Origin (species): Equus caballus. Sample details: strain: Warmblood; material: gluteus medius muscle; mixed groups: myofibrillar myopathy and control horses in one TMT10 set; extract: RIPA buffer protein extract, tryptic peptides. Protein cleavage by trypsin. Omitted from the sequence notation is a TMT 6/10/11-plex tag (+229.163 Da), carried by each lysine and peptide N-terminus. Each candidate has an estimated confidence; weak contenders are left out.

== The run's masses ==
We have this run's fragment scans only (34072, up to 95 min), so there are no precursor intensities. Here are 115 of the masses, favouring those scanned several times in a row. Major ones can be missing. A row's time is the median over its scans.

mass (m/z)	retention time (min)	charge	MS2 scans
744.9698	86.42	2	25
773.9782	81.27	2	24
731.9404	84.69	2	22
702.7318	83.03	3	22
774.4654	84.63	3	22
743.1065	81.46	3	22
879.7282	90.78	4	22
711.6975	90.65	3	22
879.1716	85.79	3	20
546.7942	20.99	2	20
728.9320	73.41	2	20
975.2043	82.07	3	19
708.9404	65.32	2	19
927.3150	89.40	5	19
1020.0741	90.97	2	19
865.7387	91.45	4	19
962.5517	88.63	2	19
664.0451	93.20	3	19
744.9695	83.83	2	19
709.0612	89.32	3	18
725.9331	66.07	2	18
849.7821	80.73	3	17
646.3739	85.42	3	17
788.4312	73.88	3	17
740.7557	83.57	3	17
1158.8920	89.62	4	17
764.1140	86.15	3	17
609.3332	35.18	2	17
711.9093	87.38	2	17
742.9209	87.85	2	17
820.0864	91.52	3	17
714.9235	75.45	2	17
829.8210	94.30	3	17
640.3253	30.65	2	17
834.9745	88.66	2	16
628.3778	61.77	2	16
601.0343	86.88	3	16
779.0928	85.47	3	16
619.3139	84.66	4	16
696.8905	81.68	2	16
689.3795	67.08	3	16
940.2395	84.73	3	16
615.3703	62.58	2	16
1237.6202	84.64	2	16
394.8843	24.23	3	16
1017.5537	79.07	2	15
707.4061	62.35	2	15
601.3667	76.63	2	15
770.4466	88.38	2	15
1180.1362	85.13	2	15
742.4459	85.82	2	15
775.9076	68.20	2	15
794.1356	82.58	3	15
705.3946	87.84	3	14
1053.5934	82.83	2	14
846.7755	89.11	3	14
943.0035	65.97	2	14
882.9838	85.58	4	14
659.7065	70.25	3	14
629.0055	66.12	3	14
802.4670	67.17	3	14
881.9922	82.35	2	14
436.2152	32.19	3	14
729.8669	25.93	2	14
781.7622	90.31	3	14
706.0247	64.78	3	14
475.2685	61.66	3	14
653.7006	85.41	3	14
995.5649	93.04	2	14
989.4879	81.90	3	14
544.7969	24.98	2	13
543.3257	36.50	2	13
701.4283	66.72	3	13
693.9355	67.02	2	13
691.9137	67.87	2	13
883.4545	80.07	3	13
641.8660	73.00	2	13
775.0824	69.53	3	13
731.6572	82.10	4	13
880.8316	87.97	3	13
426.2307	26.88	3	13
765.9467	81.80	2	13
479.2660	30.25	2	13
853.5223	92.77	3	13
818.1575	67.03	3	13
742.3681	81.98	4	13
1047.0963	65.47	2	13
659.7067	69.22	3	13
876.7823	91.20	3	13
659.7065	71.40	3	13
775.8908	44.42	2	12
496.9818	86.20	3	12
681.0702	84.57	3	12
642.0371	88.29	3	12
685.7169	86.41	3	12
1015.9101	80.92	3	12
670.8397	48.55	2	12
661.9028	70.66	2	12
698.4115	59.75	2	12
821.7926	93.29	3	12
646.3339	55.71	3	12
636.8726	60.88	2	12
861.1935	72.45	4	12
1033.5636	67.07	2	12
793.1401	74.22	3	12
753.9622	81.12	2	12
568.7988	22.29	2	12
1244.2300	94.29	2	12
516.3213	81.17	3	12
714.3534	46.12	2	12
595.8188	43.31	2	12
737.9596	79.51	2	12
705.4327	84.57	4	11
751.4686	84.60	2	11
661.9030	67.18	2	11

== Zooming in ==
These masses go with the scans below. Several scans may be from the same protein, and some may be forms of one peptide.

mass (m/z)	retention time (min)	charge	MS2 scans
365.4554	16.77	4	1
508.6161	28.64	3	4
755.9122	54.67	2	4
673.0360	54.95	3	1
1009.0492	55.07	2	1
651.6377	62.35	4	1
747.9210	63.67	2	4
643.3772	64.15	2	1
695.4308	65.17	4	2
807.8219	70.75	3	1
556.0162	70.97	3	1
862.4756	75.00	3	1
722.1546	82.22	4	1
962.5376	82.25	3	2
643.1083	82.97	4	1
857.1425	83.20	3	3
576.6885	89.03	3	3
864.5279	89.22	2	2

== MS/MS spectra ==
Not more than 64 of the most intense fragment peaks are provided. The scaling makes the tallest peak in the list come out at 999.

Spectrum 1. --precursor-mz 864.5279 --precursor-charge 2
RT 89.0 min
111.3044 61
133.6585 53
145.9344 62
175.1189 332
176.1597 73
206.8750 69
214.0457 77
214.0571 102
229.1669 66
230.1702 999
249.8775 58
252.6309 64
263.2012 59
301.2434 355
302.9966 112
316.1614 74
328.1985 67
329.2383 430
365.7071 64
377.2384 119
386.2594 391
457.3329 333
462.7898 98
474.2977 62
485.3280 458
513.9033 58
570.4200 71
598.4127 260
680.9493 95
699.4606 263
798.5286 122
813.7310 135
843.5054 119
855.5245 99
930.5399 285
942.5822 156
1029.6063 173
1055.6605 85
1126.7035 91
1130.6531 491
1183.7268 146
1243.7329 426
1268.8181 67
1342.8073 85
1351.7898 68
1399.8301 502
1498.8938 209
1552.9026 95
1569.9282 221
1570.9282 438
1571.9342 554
Annotation: 175.12 y1, 843.51 y9, 930.54 y10, 1029.61 y11, 1130.65 y12, 1243.73 y13, 1342.81 y14, 1399.83 y15, 329.24 b1, 386.26 b2, 485.33 b3, 598.41 b4, 699.46 b5, 798.53 b6, 942.58 b8, 1055.66 b9, 1126.70 b10, 1183.73 b11, 316.16 y3-NH3, 301.24 a1, 457.33 a3, 570.42 a4, 855.52 precursor-H2O^2, 230.17 cleaved tag
Candidate: VGVITVSGLAGLVSAR (confidence 99%)

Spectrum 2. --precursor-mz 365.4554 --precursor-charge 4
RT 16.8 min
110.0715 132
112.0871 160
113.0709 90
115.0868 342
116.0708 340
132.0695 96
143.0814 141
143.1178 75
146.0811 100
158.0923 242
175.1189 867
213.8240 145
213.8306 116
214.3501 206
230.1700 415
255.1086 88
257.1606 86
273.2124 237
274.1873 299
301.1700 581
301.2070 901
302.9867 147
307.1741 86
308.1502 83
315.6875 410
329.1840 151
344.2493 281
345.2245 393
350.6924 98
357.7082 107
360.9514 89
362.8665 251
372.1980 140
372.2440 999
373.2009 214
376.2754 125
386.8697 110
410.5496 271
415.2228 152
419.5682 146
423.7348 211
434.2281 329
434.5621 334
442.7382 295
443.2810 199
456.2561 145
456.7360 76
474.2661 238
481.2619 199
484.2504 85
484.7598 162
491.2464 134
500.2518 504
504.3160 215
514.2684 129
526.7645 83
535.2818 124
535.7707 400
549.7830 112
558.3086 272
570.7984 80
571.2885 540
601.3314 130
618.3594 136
Annotation: 175.12 y1, 274.19 y2, 345.22 y3, 474.27 y4, 315.69 y5^2, 373.20 y6^2, 301.17 y7^3, 386.87 y10^3, 301.21 b1, 372.24 b2, 443.28 b3, 558.31 b4, 357.71 b5^2, 415.22 b6^2, 329.18 b7^3, 372.20 b8^3, 158.09 y1-NH3, 257.16 y2-NH3, 456.26 y4-H2O, 307.17 y5-NH3^2, 442.74 y7-NH3^2, 500.25 y8-NH3^2, 535.28 y9-H2O^2, 535.77 y9-NH3^2, 570.80 y10-H2O^2, 571.29 y10-NH3^2, 484.76 b7-NH3^2, 273.21 a1, 344.25 a2, 360.95 precursor-H2O^4, 115.09 internal-AA-CO, 143.08 internal-AA, 112.09 imm R-NH3, 230.17 cleaved tag
Candidate: AAADRDREAVR (confidence 99%)

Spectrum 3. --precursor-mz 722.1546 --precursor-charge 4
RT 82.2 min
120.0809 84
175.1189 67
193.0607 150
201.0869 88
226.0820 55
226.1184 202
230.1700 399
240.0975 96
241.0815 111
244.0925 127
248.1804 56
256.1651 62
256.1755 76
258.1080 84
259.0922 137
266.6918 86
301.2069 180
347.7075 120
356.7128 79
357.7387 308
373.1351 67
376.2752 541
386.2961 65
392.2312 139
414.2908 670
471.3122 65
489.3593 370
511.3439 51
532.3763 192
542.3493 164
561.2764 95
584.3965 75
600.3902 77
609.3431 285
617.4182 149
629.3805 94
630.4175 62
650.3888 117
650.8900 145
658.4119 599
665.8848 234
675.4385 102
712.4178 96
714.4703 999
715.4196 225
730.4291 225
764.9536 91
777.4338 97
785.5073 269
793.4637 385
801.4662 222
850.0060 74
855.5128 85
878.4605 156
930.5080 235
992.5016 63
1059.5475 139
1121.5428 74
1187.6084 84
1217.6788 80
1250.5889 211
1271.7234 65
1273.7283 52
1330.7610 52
Annotation: 175.12 y1, 532.38 y2, 266.69 y2^2, 1217.68 y9, 609.34 y9^2, 1330.76 y10, 665.88 y10^2, 715.42 y11^2, 764.95 y12^2, 793.46 y13^2, 850.01 y14^2, 301.21 b1, 414.29 b2, 542.35 b3, 629.38 b4, 730.43 b5, 801.47 b6, 930.51 b7, 1059.55 b8, 1187.61 b9, 712.42 b5-H2O, 386.30 a2, 256.17 internal-GVV, 230.17 cleaved tag
Candidate: ALQSTAEEQLGVVLGTVQGQDKR (confidence 99%)

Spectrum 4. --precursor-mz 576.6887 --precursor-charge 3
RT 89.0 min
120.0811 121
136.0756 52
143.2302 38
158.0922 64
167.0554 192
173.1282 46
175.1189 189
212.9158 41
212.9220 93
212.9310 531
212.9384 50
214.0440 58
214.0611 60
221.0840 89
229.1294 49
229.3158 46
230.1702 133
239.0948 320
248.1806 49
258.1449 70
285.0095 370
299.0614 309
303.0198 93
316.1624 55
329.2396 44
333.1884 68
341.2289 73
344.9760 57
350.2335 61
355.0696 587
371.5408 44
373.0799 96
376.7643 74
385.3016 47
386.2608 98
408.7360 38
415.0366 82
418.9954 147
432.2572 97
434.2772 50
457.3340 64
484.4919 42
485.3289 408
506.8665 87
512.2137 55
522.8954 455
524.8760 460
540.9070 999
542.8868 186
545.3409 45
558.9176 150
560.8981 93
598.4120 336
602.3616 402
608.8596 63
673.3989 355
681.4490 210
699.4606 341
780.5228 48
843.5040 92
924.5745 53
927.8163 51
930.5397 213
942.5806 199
Same neutral mass as scan 1, in a different charge state and at about the same time. The peaks in common include scan 1's b2, b3, b4, b5, b8, y1, y9 and y10.
Annotation: 175.12 y1, 333.19 y3, 432.26 y4, 545.34 y5, 602.36 y6, 673.40 y7, 843.50 y9, 930.54 y10, 329.24 b1, 386.26 b2, 485.33 b3, 598.41 b4, 699.46 b5, 942.58 b8, 158.09 y1-NH3, 229.13 y2-NH3, 316.16 y3-NH3, 681.45 b5-H2O, 780.52 b6-H2O, 924.57 b8-H2O, 457.33 a3, 258.14 internal-SGL, 230.17 cleaved tag
Candidate: VGVITVSGLAGLVSAR (confidence 99%)

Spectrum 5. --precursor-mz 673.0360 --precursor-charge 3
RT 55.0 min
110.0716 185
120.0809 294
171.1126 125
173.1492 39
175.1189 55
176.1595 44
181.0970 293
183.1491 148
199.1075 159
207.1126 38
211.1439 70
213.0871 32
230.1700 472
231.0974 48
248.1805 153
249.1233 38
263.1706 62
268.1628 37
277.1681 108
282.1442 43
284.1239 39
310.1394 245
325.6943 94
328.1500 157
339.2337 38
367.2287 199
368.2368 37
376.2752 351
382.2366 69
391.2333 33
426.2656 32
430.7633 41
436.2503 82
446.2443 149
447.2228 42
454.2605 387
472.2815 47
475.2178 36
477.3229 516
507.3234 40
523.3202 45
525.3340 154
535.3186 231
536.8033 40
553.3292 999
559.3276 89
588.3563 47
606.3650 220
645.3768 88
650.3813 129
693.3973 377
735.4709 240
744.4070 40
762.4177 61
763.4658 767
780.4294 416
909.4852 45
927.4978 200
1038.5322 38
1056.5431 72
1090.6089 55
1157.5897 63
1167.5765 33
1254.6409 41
Annotation: 376.28 y1, 477.32 y2, 606.37 y3, 693.40 y4, 780.43 y5, 927.50 y6, 1056.54 y7, 1157.59 y8, 1254.64 y9, 367.23 b1, 454.26 b2, 553.33 b3, 277.17 b3^2, 650.38 b4, 325.69 b4^2, 763.47 b5, 382.24 b5^2, 430.76 b6^2, 1090.61 b8, 588.36 y3-H2O, 762.42 y5-H2O, 909.49 y6-H2O, 1038.53 y7-H2O, 436.25 b2-H2O, 535.32 b3-H2O, 268.16 b3-H2O^2, 472.28 b7-H2O^2, 536.80 b8-H2O^2, 339.23 a1, 426.27 a2, 525.33 a3, 735.47 a5, 171.11 internal-PT-CO, 181.10 internal-PT-H2O, 183.15 internal-PL-CO, 199.11 internal-PT, 211.14 internal-PL, 213.09 internal-TE-H2O, 231.10 internal-TE, 310.14 internal-PTE-H2O, 328.15 internal-PTE, 475.22 internal-PTEF, 110.07 imm H, 120.08 imm F, 230.17 cleaved tag
Candidate: HSVPLPTEFSSETK (confidence 99%)

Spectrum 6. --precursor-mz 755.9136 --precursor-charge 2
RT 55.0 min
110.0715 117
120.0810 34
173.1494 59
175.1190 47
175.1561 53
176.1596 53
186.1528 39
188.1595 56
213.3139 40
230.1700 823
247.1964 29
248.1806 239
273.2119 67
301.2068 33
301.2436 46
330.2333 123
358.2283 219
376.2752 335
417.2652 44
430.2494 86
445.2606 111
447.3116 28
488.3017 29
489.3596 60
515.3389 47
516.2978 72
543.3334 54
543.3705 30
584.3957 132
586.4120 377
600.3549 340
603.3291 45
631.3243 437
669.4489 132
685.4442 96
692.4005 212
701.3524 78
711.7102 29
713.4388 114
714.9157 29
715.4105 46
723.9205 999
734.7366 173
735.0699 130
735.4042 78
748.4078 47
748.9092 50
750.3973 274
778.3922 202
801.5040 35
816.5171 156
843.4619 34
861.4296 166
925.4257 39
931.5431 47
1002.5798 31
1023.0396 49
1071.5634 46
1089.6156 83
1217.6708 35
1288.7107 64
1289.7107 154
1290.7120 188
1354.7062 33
Annotation: 376.28 y1, 489.36 y2, 586.41 y3, 358.23 b1, 445.26 b2, 516.30 b3, 631.32 b4, 778.39 b5, 925.43 b6, 669.45 y4-CH4SO, 816.52 y5-CH4SO, 931.54 y6-CH4SO, 1002.58 y7-CH4SO, 1089.62 y8-CH4SO, 861.43 b6-CH4SO, 1071.56 b8-CH4SO, 330.23 a1, 417.27 a2, 488.30 a3, 603.33 a4, 750.40 a5, 723.92 precursor-CH4SO^2, 120.08 imm F, 230.17 cleaved tag
Candidate: QSADFM(ox)PLK (confidence 99%)

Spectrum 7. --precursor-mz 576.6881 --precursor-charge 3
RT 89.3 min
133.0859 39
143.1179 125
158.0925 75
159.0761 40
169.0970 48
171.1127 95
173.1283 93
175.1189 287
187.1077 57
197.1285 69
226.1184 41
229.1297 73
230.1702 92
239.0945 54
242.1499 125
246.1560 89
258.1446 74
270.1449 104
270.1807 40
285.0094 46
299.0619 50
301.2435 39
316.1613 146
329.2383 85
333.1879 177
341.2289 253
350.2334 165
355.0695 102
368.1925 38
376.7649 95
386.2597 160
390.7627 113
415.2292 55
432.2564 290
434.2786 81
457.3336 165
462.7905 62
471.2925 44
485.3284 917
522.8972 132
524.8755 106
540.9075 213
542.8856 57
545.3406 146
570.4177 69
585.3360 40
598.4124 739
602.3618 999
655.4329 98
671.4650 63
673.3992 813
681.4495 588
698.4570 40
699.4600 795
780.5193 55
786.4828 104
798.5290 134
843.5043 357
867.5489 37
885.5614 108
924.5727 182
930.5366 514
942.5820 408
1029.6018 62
Same neutral mass as scan 1, in a different charge state and at about the same time. The peaks in common include scan 1's b4, b5, b6, b8, y1, y9, y10 and y11.
Annotation: 175.12 y1, 246.16 y2, 333.19 y3, 432.26 y4, 545.34 y5, 602.36 y6, 673.40 y7, 786.48 y8, 843.50 y9, 930.54 y10, 1029.60 y11, 329.24 b1, 386.26 b2, 485.33 b3, 598.41 b4, 699.46 b5, 798.53 b6, 885.56 b7, 942.58 b8, 158.09 y1-NH3, 229.13 y2-NH3, 316.16 y3-NH3, 415.23 y4-NH3, 585.34 y6-NH3, 681.45 b5-H2O, 780.52 b6-H2O, 867.55 b7-H2O, 924.57 b8-H2O, 301.24 a1, 457.33 a3, 570.42 a4, 671.47 a5, 143.12 internal-GL-CO, 159.08 internal-SA, 169.10 internal-VS-H2O, 171.11 internal-GL, 187.11 internal-VS, 242.15 internal-GLA, 258.14 internal-SGL, 270.18 internal-GVI, 230.17 cleaved tag
Candidate: VGVITVSGLAGLVSAR (confidence 99%)

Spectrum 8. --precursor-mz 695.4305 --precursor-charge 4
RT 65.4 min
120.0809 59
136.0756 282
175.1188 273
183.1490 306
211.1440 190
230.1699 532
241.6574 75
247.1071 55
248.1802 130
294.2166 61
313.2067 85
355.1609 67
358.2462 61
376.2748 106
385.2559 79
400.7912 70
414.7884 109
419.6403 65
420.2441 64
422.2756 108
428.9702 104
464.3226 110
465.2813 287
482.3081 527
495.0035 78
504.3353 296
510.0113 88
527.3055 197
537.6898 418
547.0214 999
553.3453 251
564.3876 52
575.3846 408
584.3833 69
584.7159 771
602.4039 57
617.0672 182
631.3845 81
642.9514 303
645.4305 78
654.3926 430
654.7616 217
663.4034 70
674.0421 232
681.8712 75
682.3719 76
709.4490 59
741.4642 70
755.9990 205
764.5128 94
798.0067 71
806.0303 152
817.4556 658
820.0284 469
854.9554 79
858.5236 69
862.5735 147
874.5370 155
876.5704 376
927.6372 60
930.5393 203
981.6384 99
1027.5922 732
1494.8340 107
Annotation: 175.12 y1, 385.26 y3, 482.31 y4, 241.66 y4^2, 553.35 y5, 654.39 y6, 817.46 y7, 930.54 y8, 1027.59 y9, 1494.83 y13, 294.22 b1^2, 358.25 b2^2, 414.79 b3^2, 927.64 b4, 464.32 b4^2, 642.95 b5^2, 428.97 b5^3, 756.00 b7^2, 504.34 b7^3, 820.03 b8^2, 547.02 b8^3, 876.57 b9^2, 584.72 b9^3, 617.07 b10^3, 981.64 b11^2, 654.76 b11^3, 465.28 y4-NH3, 183.15 internal-LP-CO, 211.14 internal-LP, 355.16 internal-PEQ, 136.08 imm Y, 230.17 cleaved tag
Candidate: KQLVKPEQLPIYTAPPLR (confidence 99%)

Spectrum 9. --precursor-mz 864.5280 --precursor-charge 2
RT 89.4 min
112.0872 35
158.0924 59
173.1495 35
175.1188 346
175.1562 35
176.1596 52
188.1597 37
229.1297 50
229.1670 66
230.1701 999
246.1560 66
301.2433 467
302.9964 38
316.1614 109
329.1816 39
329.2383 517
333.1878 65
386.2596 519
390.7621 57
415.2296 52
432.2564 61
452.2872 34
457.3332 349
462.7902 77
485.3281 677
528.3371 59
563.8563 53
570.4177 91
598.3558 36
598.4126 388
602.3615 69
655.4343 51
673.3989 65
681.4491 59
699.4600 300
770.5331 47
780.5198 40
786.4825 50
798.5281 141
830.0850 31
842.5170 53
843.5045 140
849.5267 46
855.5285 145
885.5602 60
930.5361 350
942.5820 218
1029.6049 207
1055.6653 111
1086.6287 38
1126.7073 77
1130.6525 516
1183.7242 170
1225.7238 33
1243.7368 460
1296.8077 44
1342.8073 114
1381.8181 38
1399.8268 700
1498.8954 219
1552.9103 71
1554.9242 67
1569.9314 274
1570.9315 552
Same precursor as scan 1 and at about the same time. The peaks in common include that scan's y1, y9, y10, y11, y12, y13, y14 and y15.
Annotation: 175.12 y1, 246.16 y2, 333.19 y3, 432.26 y4, 602.36 y6, 673.40 y7, 786.48 y8, 843.50 y9, 930.54 y10, 1029.60 y11, 1130.65 y12, 1243.74 y13, 1342.81 y14, 1399.83 y15, 329.24 b1, 386.26 b2, 485.33 b3, 598.41 b4, 699.46 b5, 798.53 b6, 885.56 b7, 942.58 b8, 1055.67 b9, 1126.71 b10, 1183.72 b11, 1296.81 b12, 158.09 y1-NH3, 229.13 y2-NH3, 316.16 y3-NH3, 415.23 y4-NH3, 1225.72 y13-H2O, 1381.82 y15-H2O, 681.45 b5-H2O, 780.52 b6-H2O, 301.24 a1, 457.33 a3, 570.42 a4, 770.53 a6, 855.53 precursor-H2O^2, 329.18 internal-SGLA, 112.09 imm R-NH3, 230.17 cleaved tag
Candidate: VGVITVSGLAGLVSAR (confidence 99%)

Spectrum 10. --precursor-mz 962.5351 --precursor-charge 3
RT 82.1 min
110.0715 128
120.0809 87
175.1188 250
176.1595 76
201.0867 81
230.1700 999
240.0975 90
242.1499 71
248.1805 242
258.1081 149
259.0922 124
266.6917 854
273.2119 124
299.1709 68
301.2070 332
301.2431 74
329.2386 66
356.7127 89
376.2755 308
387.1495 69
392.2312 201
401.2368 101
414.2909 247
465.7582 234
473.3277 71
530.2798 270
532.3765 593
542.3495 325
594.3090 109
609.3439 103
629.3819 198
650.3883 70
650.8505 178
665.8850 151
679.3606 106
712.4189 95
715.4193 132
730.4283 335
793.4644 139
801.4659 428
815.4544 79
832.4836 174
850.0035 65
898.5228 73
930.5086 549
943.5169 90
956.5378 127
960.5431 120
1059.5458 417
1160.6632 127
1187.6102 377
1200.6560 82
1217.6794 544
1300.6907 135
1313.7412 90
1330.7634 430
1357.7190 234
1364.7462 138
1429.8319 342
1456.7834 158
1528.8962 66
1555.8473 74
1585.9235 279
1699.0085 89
The same neutral mass as scan 3, in a different charge state and at about the same time. The peaks in common include that scan's y2^2, y9, y9^2, y10, y10^2, y11^2, y13^2 and y14^2.
Annotation: 175.12 y1, 532.38 y2, 266.69 y2^2, 832.48 y5, 960.54 y6, 1160.66 y8, 1217.68 y9, 609.34 y9^2, 1330.76 y10, 665.89 y10^2, 1429.83 y11, 715.42 y11^2, 1528.90 y12, 1585.92 y13, 793.46 y13^2, 1699.01 y14, 850.00 y14^2, 301.21 b1, 414.29 b2, 542.35 b3, 629.38 b4, 730.43 b5, 801.47 b6, 930.51 b7, 1059.55 b8, 1187.61 b9, 1300.69 b10, 1357.72 b11, 1456.78 b12, 1555.85 b13, 815.45 y5-NH3, 943.52 y6-NH3, 1200.66 y9-NH3, 1313.74 y10-NH3, 712.42 b5-H2O, 273.21 a1, 956.54 precursor-H2O^3, 201.09 internal-AE, 240.10 internal-EQ-H2O, 242.15 internal-LQ, 258.11 internal-EQ, 259.09 internal-EE, 299.17 internal-QLG, 387.15 internal-EEQ, 230.17 cleaved tag
Candidate: ALQSTAEEQLGVVLGTVQGQDKR (confidence 99%)

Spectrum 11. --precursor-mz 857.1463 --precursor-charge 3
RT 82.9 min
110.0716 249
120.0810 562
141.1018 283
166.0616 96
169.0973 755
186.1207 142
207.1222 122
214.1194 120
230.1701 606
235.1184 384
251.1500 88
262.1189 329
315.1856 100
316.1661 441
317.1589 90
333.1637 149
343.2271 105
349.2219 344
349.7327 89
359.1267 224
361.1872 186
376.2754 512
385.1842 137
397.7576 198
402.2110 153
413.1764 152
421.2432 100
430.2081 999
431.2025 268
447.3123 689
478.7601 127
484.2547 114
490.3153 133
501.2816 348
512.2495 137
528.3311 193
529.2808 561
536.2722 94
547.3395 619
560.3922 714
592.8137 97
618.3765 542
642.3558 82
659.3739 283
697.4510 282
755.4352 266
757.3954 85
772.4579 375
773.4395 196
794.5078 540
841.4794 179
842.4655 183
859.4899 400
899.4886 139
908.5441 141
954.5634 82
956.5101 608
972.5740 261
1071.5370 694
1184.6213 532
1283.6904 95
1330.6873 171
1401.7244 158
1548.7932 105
Annotation: 376.28 y1, 447.31 y2, 560.39 y3, 697.45 y4, 794.51 y5, 397.76 y5^2, 908.54 y6, 899.49 y14^2, 528.33 b3, 659.37 b4, 772.46 b5, 859.49 b6, 972.57 b7, 1330.69 b10, 1401.72 b11, 1548.79 b12, 755.44 b5-NH3, 841.48 b6-H2O, 842.47 b6-NH3, 954.56 b7-H2O, 430.21 internal-GQML, 110.07 imm H, 120.08 imm F, 230.17 cleaved tag
Candidate: LGQMLSIQDDAFINPHLAK (confidence 99%)

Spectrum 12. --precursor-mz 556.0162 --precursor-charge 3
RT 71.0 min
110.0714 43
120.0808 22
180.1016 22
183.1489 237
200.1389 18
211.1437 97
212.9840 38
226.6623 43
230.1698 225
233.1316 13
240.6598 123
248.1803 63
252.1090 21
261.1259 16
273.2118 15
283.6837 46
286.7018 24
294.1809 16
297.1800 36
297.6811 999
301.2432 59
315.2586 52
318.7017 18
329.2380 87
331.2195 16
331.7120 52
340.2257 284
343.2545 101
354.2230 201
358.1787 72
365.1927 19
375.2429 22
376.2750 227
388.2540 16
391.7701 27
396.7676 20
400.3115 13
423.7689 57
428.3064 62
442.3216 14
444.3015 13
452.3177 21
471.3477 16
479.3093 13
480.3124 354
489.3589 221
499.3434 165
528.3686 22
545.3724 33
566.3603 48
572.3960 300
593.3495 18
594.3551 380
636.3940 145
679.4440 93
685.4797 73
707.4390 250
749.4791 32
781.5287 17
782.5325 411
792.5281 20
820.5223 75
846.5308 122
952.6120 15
Annotation: 376.28 y1, 489.36 y2, 636.39 y3, 318.70 y3^2, 749.48 y4, 375.24 y4^2, 846.53 y5, 423.77 y5^2, 343.25 b1, 480.31 b2, 240.66 b2^2, 594.36 b3, 297.68 b3^2, 707.44 b4, 354.22 b4^2, 820.52 b5, 471.35 y2-H2O, 572.40 y3-CH4SO, 286.70 y3-CH4SO^2, 685.48 y4-CH4SO, 782.53 y5-CH4SO, 391.77 y5-CH4SO^2, 315.26 a1, 452.32 a2, 566.36 a3, 679.44 a4, 792.53 a5, 183.15 internal-IP-CO, 211.14 internal-IP, 233.13 internal-IM(ox)-CO, 252.11 internal-HN, 261.13 internal-IM(ox), 358.18 internal-PIM(ox), 365.19 internal-HNL, 110.07 imm H, 230.17 cleaved tag
Candidate: IHNLIPIM(ox)LK (confidence 99%)

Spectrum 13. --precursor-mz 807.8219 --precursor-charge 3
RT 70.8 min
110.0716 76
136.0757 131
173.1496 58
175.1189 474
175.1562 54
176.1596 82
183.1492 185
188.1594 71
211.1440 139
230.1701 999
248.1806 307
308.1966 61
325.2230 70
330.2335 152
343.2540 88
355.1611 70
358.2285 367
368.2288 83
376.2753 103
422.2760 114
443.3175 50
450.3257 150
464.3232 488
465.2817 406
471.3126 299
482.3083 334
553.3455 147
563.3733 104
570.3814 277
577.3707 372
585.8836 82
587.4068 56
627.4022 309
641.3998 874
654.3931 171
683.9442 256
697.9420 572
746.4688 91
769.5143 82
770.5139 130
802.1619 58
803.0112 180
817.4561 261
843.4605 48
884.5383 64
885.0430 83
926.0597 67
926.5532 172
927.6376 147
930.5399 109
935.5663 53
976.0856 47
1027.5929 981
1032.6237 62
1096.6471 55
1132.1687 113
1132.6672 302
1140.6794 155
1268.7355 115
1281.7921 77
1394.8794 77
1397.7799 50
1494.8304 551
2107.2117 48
Against scan 8, this peptide measures about 357.25 Da lighter. The peaks in common include that scan's y1, y4, y5, y6, y7, y8, y9 and y13. Shifted by that mass, divided by the ion's charge: that scan's b4 to 570.38 (b3 here), b5^2 to 464.32 (b4^2 here), b7^2 to 577.37 (b6^2 here), b8^2 to 641.40 (b7^2 here), b9^2 to 697.94 (b8^2 here).
Annotation: 175.12 y1, 482.31 y4, 553.35 y5, 654.39 y6, 817.46 y7, 930.54 y8, 1027.59 y9, 1140.68 y10, 1268.74 y11, 1397.78 y12, 1494.83 y13, 926.55 y14^2, 976.09 y15^2, 1032.62 y16^2, 358.23 b1, 471.31 b2, 570.38 b3, 927.64 b4, 464.32 b4^2, 577.37 b6^2, 1281.79 b7, 641.40 b7^2, 1394.88 b8, 697.94 b8^2, 746.47 b9^2, 803.01 b10^2, 884.54 b11^2, 368.23 y3-NH3, 465.28 y4-NH3, 926.06 b12-H2O^2, 330.23 a1, 443.32 a2, 183.15 internal-LP-CO, 211.14 internal-LP, 308.20 internal-PPL, 355.16 internal-PEQ, 136.08 imm Y, 230.17 cleaved tag, 885.04 b11^2 13C
Candidate: QLVKPEQLPIYTAPPLR (confidence 99%)

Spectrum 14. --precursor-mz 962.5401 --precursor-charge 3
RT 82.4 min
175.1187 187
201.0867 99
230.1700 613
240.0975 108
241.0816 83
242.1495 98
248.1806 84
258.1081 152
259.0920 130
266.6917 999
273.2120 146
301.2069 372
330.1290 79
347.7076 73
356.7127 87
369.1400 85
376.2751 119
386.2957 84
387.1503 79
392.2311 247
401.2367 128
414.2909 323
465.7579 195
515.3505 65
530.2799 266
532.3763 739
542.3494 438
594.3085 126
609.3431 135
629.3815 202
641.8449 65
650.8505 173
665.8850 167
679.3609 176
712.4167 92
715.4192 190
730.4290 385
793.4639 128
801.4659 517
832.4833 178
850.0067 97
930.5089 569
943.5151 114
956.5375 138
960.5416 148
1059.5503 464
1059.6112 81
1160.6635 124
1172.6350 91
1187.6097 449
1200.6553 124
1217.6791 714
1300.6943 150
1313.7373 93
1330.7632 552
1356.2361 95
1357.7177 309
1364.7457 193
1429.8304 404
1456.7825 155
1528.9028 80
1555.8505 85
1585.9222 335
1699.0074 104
The same neutral mass as scan 3, at another charge and at about the same time. The peaks in common include that scan's y2^2, y9, y9^2, y10, y10^2, y11^2, y13^2 and y14^2.
Annotation: 175.12 y1, 532.38 y2, 266.69 y2^2, 832.48 y5, 960.54 y6, 1059.61 y7, 1160.66 y8, 1217.68 y9, 609.34 y9^2, 1330.76 y10, 665.89 y10^2, 1429.83 y11, 715.42 y11^2, 1528.90 y12, 1585.92 y13, 793.46 y13^2, 1699.01 y14, 850.01 y14^2, 1172.64 y20^2, 301.21 b1, 414.29 b2, 542.35 b3, 629.38 b4, 730.43 b5, 801.47 b6, 930.51 b7, 1059.55 b8, 1187.61 b9, 1300.69 b10, 1357.72 b11, 1456.78 b12, 1555.85 b13, 515.35 y2-NH3, 943.52 y6-NH3, 1200.66 y9-NH3, 1313.74 y10-NH3, 712.42 b5-H2O, 273.21 a1, 386.30 a2, 956.54 precursor-H2O^3, 201.09 internal-AE, 240.10 internal-EQ-H2O, 241.08 internal-EE-H2O, 242.15 internal-LQ, 258.11 internal-EQ, 259.09 internal-EE, 330.13 internal-AEE, 369.14 internal-EEQ-H2O, 387.15 internal-EEQ, 230.17 cleaved tag
Candidate: ALQSTAEEQLGVVLGTVQGQDKR (confidence 99%)

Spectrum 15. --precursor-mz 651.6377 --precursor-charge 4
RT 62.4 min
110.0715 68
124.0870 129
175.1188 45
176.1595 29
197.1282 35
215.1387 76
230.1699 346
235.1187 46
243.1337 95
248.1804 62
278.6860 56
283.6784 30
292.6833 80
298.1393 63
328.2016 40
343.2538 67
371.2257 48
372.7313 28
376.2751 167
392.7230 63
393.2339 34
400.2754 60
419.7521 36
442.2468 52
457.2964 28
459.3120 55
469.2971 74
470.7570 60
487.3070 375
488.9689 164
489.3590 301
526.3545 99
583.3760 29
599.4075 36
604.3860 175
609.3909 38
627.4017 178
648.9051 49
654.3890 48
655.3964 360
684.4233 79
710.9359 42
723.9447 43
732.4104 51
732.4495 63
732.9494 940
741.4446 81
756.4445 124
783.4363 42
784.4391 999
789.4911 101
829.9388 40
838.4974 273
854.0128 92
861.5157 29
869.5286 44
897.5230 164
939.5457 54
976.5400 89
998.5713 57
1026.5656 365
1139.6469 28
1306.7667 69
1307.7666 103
Annotation: 376.28 y1, 489.36 y2, 604.39 y3, 741.44 y4, 371.23 y4^2, 838.50 y5, 419.75 y5^2, 939.55 y6, 648.91 y7^2, 684.42 y8^2, 732.95 y9^2, 488.97 y9^3, 789.49 y10^2, 854.01 y11^2, 343.25 b1, 400.28 b2, 487.31 b3, 655.40 b5, 784.44 b6, 897.52 b7, 1026.57 b8, 1139.65 b9, 723.94 y9-H2O^2, 469.30 b3-H2O, 459.31 a3, 627.40 a5, 756.44 a6, 869.53 a7, 998.57 a8, 215.14 internal-EI-CO, 235.12 internal-PH, 243.13 internal-EI, 298.14 internal-PAE, 526.35 internal-PAK, 861.52 internal-PAKTPH, 110.07 imm H, 230.17 cleaved tag
Candidate: LGSPAEIEIPAKTPHDLK (confidence 99%)

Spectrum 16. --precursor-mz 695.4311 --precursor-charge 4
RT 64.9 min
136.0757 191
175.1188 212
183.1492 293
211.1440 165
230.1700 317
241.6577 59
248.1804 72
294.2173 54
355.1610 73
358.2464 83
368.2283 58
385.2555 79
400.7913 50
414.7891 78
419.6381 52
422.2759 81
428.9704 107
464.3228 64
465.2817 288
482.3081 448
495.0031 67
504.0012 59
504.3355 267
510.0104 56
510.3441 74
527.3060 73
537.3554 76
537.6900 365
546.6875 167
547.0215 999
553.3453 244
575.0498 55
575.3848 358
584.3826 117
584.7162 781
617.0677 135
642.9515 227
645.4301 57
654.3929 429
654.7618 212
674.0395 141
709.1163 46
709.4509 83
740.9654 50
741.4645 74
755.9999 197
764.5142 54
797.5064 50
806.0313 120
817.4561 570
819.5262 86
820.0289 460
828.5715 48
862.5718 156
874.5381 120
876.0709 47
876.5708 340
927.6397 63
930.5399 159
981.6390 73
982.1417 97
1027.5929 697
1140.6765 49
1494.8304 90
Same precursor as scan 8. Recurring here: scan 8's y4, y4^2, y5, y6, y7, y8, y9 and y13.
Annotation: 175.12 y1, 385.26 y3, 482.31 y4, 241.66 y4^2, 553.35 y5, 654.39 y6, 817.46 y7, 930.54 y8, 1027.59 y9, 1140.68 y10, 1494.83 y13, 294.22 b1^2, 358.25 b2^2, 828.57 b3, 414.79 b3^2, 927.64 b4, 464.32 b4^2, 642.95 b5^2, 428.97 b5^3, 756.00 b7^2, 504.34 b7^3, 820.03 b8^2, 547.02 b8^3, 876.57 b9^2, 584.72 b9^3, 617.07 b10^3, 981.64 b11^2, 654.76 b11^3, 709.12 b12^3, 368.23 y3-NH3, 465.28 y4-NH3, 183.15 internal-LP-CO, 211.14 internal-LP, 355.16 internal-PEQ, 136.08 imm Y, 230.17 cleaved tag, 709.45 b12^3 13C, 982.14 b11^2 13C
Candidate: KQLVKPEQLPIYTAPPLR (confidence 99%)

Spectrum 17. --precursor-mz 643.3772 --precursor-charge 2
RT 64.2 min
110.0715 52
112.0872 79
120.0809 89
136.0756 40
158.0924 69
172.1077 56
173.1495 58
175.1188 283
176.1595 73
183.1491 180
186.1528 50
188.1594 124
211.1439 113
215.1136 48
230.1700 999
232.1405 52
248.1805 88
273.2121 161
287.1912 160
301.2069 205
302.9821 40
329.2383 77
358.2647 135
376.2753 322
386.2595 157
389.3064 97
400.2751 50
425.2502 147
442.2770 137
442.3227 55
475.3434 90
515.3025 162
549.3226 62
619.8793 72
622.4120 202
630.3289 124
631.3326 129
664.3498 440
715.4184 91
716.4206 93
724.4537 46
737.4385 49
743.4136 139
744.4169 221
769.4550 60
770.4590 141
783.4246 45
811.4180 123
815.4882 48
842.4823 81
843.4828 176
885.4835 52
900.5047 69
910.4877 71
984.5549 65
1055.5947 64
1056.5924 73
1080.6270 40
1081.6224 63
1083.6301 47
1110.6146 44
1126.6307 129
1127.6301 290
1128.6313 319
Annotation: 376.28 y1, 475.34 y2, 622.41 y3, 737.44 y4, 900.50 y5, 287.19 b1, 386.26 b2, 549.32 b3, 664.35 b4, 811.42 b5, 910.49 b6, 358.26 a2, 783.42 a5, 120.08 imm F, 136.08 imm Y, 230.17 cleaved tag
Candidate: GVYDFVK (confidence 99%)

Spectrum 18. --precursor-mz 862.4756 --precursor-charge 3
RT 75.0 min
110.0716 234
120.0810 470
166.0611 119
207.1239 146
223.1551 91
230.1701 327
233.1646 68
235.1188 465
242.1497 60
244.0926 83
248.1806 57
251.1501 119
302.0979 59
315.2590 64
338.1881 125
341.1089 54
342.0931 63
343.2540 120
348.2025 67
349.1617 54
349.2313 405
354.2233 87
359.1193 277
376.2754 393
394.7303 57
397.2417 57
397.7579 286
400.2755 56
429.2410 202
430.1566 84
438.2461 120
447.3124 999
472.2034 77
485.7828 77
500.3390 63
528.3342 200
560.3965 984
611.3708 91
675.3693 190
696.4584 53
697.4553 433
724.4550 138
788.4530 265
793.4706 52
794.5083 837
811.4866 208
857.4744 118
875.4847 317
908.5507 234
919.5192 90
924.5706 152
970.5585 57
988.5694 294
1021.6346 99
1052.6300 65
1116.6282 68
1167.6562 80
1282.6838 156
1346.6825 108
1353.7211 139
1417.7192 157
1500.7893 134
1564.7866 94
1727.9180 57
Relative to scan 11, this peptide measures about 15.99 Da heavier. The peaks in common include that scan's b3, y1, y2, y3, y4, y5, y5^2 and y6. Moved by the same mass: that scan's b4 to 675.37, b5 to 788.45, b6 to 875.48, b7 to 988.57, b10 to 1346.68.
Annotation: 376.28 y1, 447.31 y2, 560.40 y3, 697.46 y4, 349.23 y4^2, 794.51 y5, 397.76 y5^2, 908.55 y6, 1021.63 y7, 343.25 b1, 400.28 b2, 528.33 b3, 675.37 b4, 788.45 b5, 875.48 b6, 988.57 b7, 1116.63 b8, 1346.68 b10, 1417.72 b11, 1564.79 b12, 611.37 b4-CH4SO, 724.46 b5-CH4SO, 811.49 b6-CH4SO, 857.47 b6-H2O, 924.57 b7-CH4SO, 970.56 b7-H2O, 1052.63 b8-CH4SO, 1167.66 b9-CH4SO, 1282.68 b10-CH4SO, 1353.72 b11-CH4SO, 1500.79 b12-CH4SO, 1727.92 b14-CH4SO, 315.26 a1, 500.34 a3, 207.12 internal-PH-CO, 223.16 internal-HL-CO, 235.12 internal-PH, 242.15 internal-IQ, 244.09 internal-QD, 251.15 internal-HL, 302.10 internal-DDA, 348.20 internal-PHL, 349.16 internal-NPH, 359.12 internal-QDD, 430.16 internal-QDDA, 472.20 internal-IQDD, 110.07 imm H, 120.08 imm F, 230.17 cleaved tag
Candidate: LGQM(ox)LSIQDDAFINPHLAK (confidence 99%)

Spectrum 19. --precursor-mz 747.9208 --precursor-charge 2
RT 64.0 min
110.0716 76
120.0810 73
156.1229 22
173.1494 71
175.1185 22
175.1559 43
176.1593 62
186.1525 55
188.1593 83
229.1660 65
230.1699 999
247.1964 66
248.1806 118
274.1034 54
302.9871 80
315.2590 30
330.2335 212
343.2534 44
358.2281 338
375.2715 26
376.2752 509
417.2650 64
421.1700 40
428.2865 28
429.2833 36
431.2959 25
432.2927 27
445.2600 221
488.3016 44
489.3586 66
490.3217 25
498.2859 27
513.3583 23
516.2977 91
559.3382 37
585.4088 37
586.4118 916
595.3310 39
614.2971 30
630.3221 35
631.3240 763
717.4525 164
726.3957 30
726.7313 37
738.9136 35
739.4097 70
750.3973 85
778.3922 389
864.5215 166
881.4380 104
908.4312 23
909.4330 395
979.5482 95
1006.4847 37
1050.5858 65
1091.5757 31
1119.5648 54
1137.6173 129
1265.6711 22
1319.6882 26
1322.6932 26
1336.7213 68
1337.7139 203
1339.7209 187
Relative to scan 6, the neutral mass is about 15.99 Da lighter. Shared peaks include that scan's b1, b2, b3, b4, b5, y1, y2 and y3. Moved by the same mass: scan 6's b6 to 909.43.
Annotation: 376.28 y1, 489.36 y2, 586.41 y3, 717.45 y4, 864.52 y5, 979.55 y6, 1050.59 y7, 1137.62 y8, 358.23 b1, 445.26 b2, 516.30 b3, 631.32 b4, 778.39 b5, 909.43 b6, 1006.48 b7, 1119.56 b8, 498.29 b3-H2O, 614.30 b4-NH3, 330.23 a1, 417.27 a2, 488.30 a3, 750.40 a5, 881.44 a6, 1091.58 a8, 738.91 precursor-H2O^2, 739.41 precursor-NH3^2, 274.10 internal-SAD, 421.17 internal-SADF, 120.08 imm F, 230.17 cleaved tag
Candidate: QSADFMPLK (confidence 99%)

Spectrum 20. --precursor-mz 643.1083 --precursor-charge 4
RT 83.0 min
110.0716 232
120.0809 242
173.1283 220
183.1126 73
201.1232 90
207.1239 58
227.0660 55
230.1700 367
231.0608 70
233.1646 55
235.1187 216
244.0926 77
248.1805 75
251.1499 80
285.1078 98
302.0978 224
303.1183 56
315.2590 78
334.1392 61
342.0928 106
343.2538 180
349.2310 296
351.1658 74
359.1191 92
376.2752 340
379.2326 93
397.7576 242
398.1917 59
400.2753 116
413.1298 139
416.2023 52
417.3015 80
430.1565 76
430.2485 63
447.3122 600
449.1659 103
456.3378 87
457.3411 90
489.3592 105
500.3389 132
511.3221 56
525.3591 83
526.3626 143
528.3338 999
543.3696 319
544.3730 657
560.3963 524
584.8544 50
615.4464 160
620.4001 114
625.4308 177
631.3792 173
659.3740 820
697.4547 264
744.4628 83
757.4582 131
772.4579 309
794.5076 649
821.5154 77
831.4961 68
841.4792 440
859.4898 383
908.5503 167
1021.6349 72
Same neutral mass as scan 11, at another charge and at about the same time. Shared peaks include that scan's b6, y1, y2, y3, y4, y5, y5^2 and y6.
Annotation: 376.28 y1, 447.31 y2, 560.40 y3, 697.45 y4, 349.23 y4^2, 794.51 y5, 397.76 y5^2, 908.55 y6, 1021.63 y7, 511.32 y7^2, 584.85 y8^2, 343.25 b1, 400.28 b2, 528.33 b3, 659.37 b4, 772.46 b5, 859.49 b6, 543.37 y3-NH3, 841.48 b6-H2O, 315.26 a1, 500.34 a3, 631.38 a4, 744.46 a5, 831.50 a6, 173.13 internal-LS-CO, 183.11 internal-LS-H2O, 201.12 internal-LS, 207.12 internal-PH-CO, 231.06 internal-DD, 235.12 internal-PH, 244.09 internal-QD, 251.15 internal-HL, 302.10 internal-DDA, 334.14 internal-DAF, 359.12 internal-QDD, 430.16 internal-QDDA, 449.17 internal-DDAF, 110.07 imm H, 120.08 imm F, 230.17 cleaved tag
Candidate: LGQMLSIQDDAFINPHLAK (confidence 99%)

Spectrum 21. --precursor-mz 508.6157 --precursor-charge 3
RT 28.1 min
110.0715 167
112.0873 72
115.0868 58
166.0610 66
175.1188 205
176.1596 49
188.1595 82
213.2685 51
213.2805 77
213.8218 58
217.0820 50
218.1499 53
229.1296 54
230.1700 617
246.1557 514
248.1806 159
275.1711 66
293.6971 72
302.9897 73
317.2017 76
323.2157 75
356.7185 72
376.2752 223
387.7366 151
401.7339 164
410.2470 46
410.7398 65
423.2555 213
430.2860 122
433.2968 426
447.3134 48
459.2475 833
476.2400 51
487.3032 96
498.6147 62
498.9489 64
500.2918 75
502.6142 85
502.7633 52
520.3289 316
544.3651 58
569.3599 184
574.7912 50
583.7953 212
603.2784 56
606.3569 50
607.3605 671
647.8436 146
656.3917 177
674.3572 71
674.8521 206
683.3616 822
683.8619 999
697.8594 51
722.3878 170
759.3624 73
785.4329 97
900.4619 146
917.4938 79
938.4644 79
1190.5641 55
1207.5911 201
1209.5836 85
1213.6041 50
Annotation: 376.28 y1, 433.30 y2, 520.33 y3, 607.36 y4, 722.39 y5, 938.46 y7, 317.20 b1, 430.29 b2, 293.70 b3^2, 401.73 b5^2, 917.49 b6, 459.25 b6^2, 502.76 b7^2, 574.79 b9^2, 569.36 b3-NH3, 656.39 b4-NH3, 785.43 b5-NH3, 900.46 b6-NH3, 502.61 precursor-H2O^3, 112.09 imm R-NH3, 230.17 cleaved tag
Candidate: SLRSEDSSGK (confidence 99%)

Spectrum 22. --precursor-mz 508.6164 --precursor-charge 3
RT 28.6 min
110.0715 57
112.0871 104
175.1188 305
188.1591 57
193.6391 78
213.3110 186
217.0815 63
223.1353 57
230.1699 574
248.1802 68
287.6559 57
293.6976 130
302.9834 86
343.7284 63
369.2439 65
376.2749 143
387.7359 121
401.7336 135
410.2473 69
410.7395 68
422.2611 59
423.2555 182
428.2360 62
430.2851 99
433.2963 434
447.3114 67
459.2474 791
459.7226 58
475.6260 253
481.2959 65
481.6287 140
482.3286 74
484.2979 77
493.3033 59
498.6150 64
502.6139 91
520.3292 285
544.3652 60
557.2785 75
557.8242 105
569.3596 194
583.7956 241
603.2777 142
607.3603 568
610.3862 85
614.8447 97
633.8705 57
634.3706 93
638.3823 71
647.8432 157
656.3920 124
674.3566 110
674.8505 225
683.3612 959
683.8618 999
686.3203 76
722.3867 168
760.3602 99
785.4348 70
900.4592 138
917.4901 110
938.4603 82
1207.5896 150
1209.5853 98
Same precursor as scan 21 and at about the same time. The peaks in common include that scan's b6, b6^2, y1, y2, y3, y4, y5 and y7.
Annotation: 376.27 y1, 433.30 y2, 520.33 y3, 607.36 y4, 722.39 y5, 938.46 y7, 430.29 b2, 293.70 b3^2, 401.73 b5^2, 917.49 b6, 459.25 b6^2, 569.36 b3-NH3, 656.39 b4-NH3, 785.43 b5-NH3, 900.46 b6-NH3, 502.61 precursor-H2O^3, 112.09 imm R-NH3, 230.17 cleaved tag
Candidate: SLRSEDSSGK (confidence 99%)

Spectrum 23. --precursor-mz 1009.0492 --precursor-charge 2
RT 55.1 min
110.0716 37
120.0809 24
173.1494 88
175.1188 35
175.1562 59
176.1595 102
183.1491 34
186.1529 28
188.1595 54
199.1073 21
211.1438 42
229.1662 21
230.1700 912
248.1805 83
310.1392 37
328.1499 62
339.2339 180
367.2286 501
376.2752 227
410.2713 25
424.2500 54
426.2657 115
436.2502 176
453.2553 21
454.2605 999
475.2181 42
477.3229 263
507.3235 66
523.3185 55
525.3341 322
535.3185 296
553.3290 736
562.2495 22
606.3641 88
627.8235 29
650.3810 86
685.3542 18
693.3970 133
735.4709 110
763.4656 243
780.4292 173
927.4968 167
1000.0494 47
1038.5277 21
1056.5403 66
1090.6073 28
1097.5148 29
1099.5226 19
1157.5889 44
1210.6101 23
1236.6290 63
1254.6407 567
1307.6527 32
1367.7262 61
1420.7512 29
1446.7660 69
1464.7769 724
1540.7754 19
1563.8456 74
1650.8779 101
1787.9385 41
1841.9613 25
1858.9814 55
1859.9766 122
The same neutral mass as scan 5, in a different charge state and at about the same time. Shared peaks include scan 5's y2, y3, y4, y5, y6, y7, y8 and y9.
Annotation: 376.28 y1, 477.32 y2, 606.36 y3, 693.40 y4, 780.43 y5, 927.50 y6, 1056.54 y7, 1157.59 y8, 1254.64 y9, 627.82 y9^2, 1367.73 y10, 1464.78 y11, 1563.85 y12, 1650.88 y13, 367.23 b1, 454.26 b2, 553.33 b3, 650.38 b4, 763.47 b5, 1090.61 b8, 1540.78 b12, 1038.53 y7-H2O, 1236.63 y9-H2O, 1446.77 y11-H2O, 436.25 b2-H2O, 535.32 b3-H2O, 339.23 a1, 426.27 a2, 525.33 a3, 735.47 a5, 1000.05 precursor-H2O^2, 183.15 internal-PL-CO, 199.11 internal-PT, 211.14 internal-PL, 310.14 internal-PTE-H2O, 328.15 internal-PTE, 475.22 internal-PTEF, 562.25 internal-PTEFS, 685.35 internal-PLPTEF, 110.07 imm H, 120.08 imm F, 230.17 cleaved tag
Candidate: HSVPLPTEFSSETK (confidence 99%)

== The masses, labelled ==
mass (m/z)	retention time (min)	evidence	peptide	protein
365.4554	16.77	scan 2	AAADRDREAVR	COQ8A
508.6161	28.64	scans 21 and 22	SLRSEDSSGK	COQ8A
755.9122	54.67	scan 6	QSADFM(ox)PLK	COQ8A
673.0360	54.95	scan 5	HSVPLPTEFSSETK	APOOL
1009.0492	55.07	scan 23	HSVPLPTEFSSETK	APOOL
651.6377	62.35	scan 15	LGSPAEIEIPAKTPHDLK	APOOL
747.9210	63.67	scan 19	QSADFMPLK	COQ8A
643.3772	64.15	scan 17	GVYDFVK	APOOL
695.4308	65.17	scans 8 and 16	KQLVKPEQLPIYTAPPLR	APOOL
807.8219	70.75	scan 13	QLVKPEQLPIYTAPPLR	APOOL
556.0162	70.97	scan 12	IHNLIPIM(ox)LK	COQ8A
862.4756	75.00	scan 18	LGQM(ox)LSIQDDAFINPHLAK	COQ8A
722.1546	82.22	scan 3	ALQSTAEEQLGVVLGTVQGQDKR	COQ8A
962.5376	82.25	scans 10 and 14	ALQSTAEEQLGVVLGTVQGQDKR	COQ8A
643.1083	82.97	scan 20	LGQMLSIQDDAFINPHLAK	COQ8A
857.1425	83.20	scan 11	LGQMLSIQDDAFINPHLAK	COQ8A
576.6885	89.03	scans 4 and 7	VGVITVSGLAGLVSAR	APOOL
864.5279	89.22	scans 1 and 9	VGVITVSGLAGLVSAR	APOOL

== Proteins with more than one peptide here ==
- Scans 1, 4, 5, 7, 8, 9, 13, 15, 16, 17 and 23: 6 peptides of MICOS complex subunit (APOOL, F6Y0U3). These scans cover residues 33-50, 81-87, 115-130 and 201-232 of its 268 residues.
- Scans 2, 3, 6, 10, 11, 12, 14, 18, 19, 20, 21 and 22: 6 peptides of Atypical kinase COQ8A, mitochondrial (COQ8A, A0A9L0SB36). These scans cover residues 79-101, 260-269, 301-319, 326-334, 552-562 and 611-620 of its 672 residues.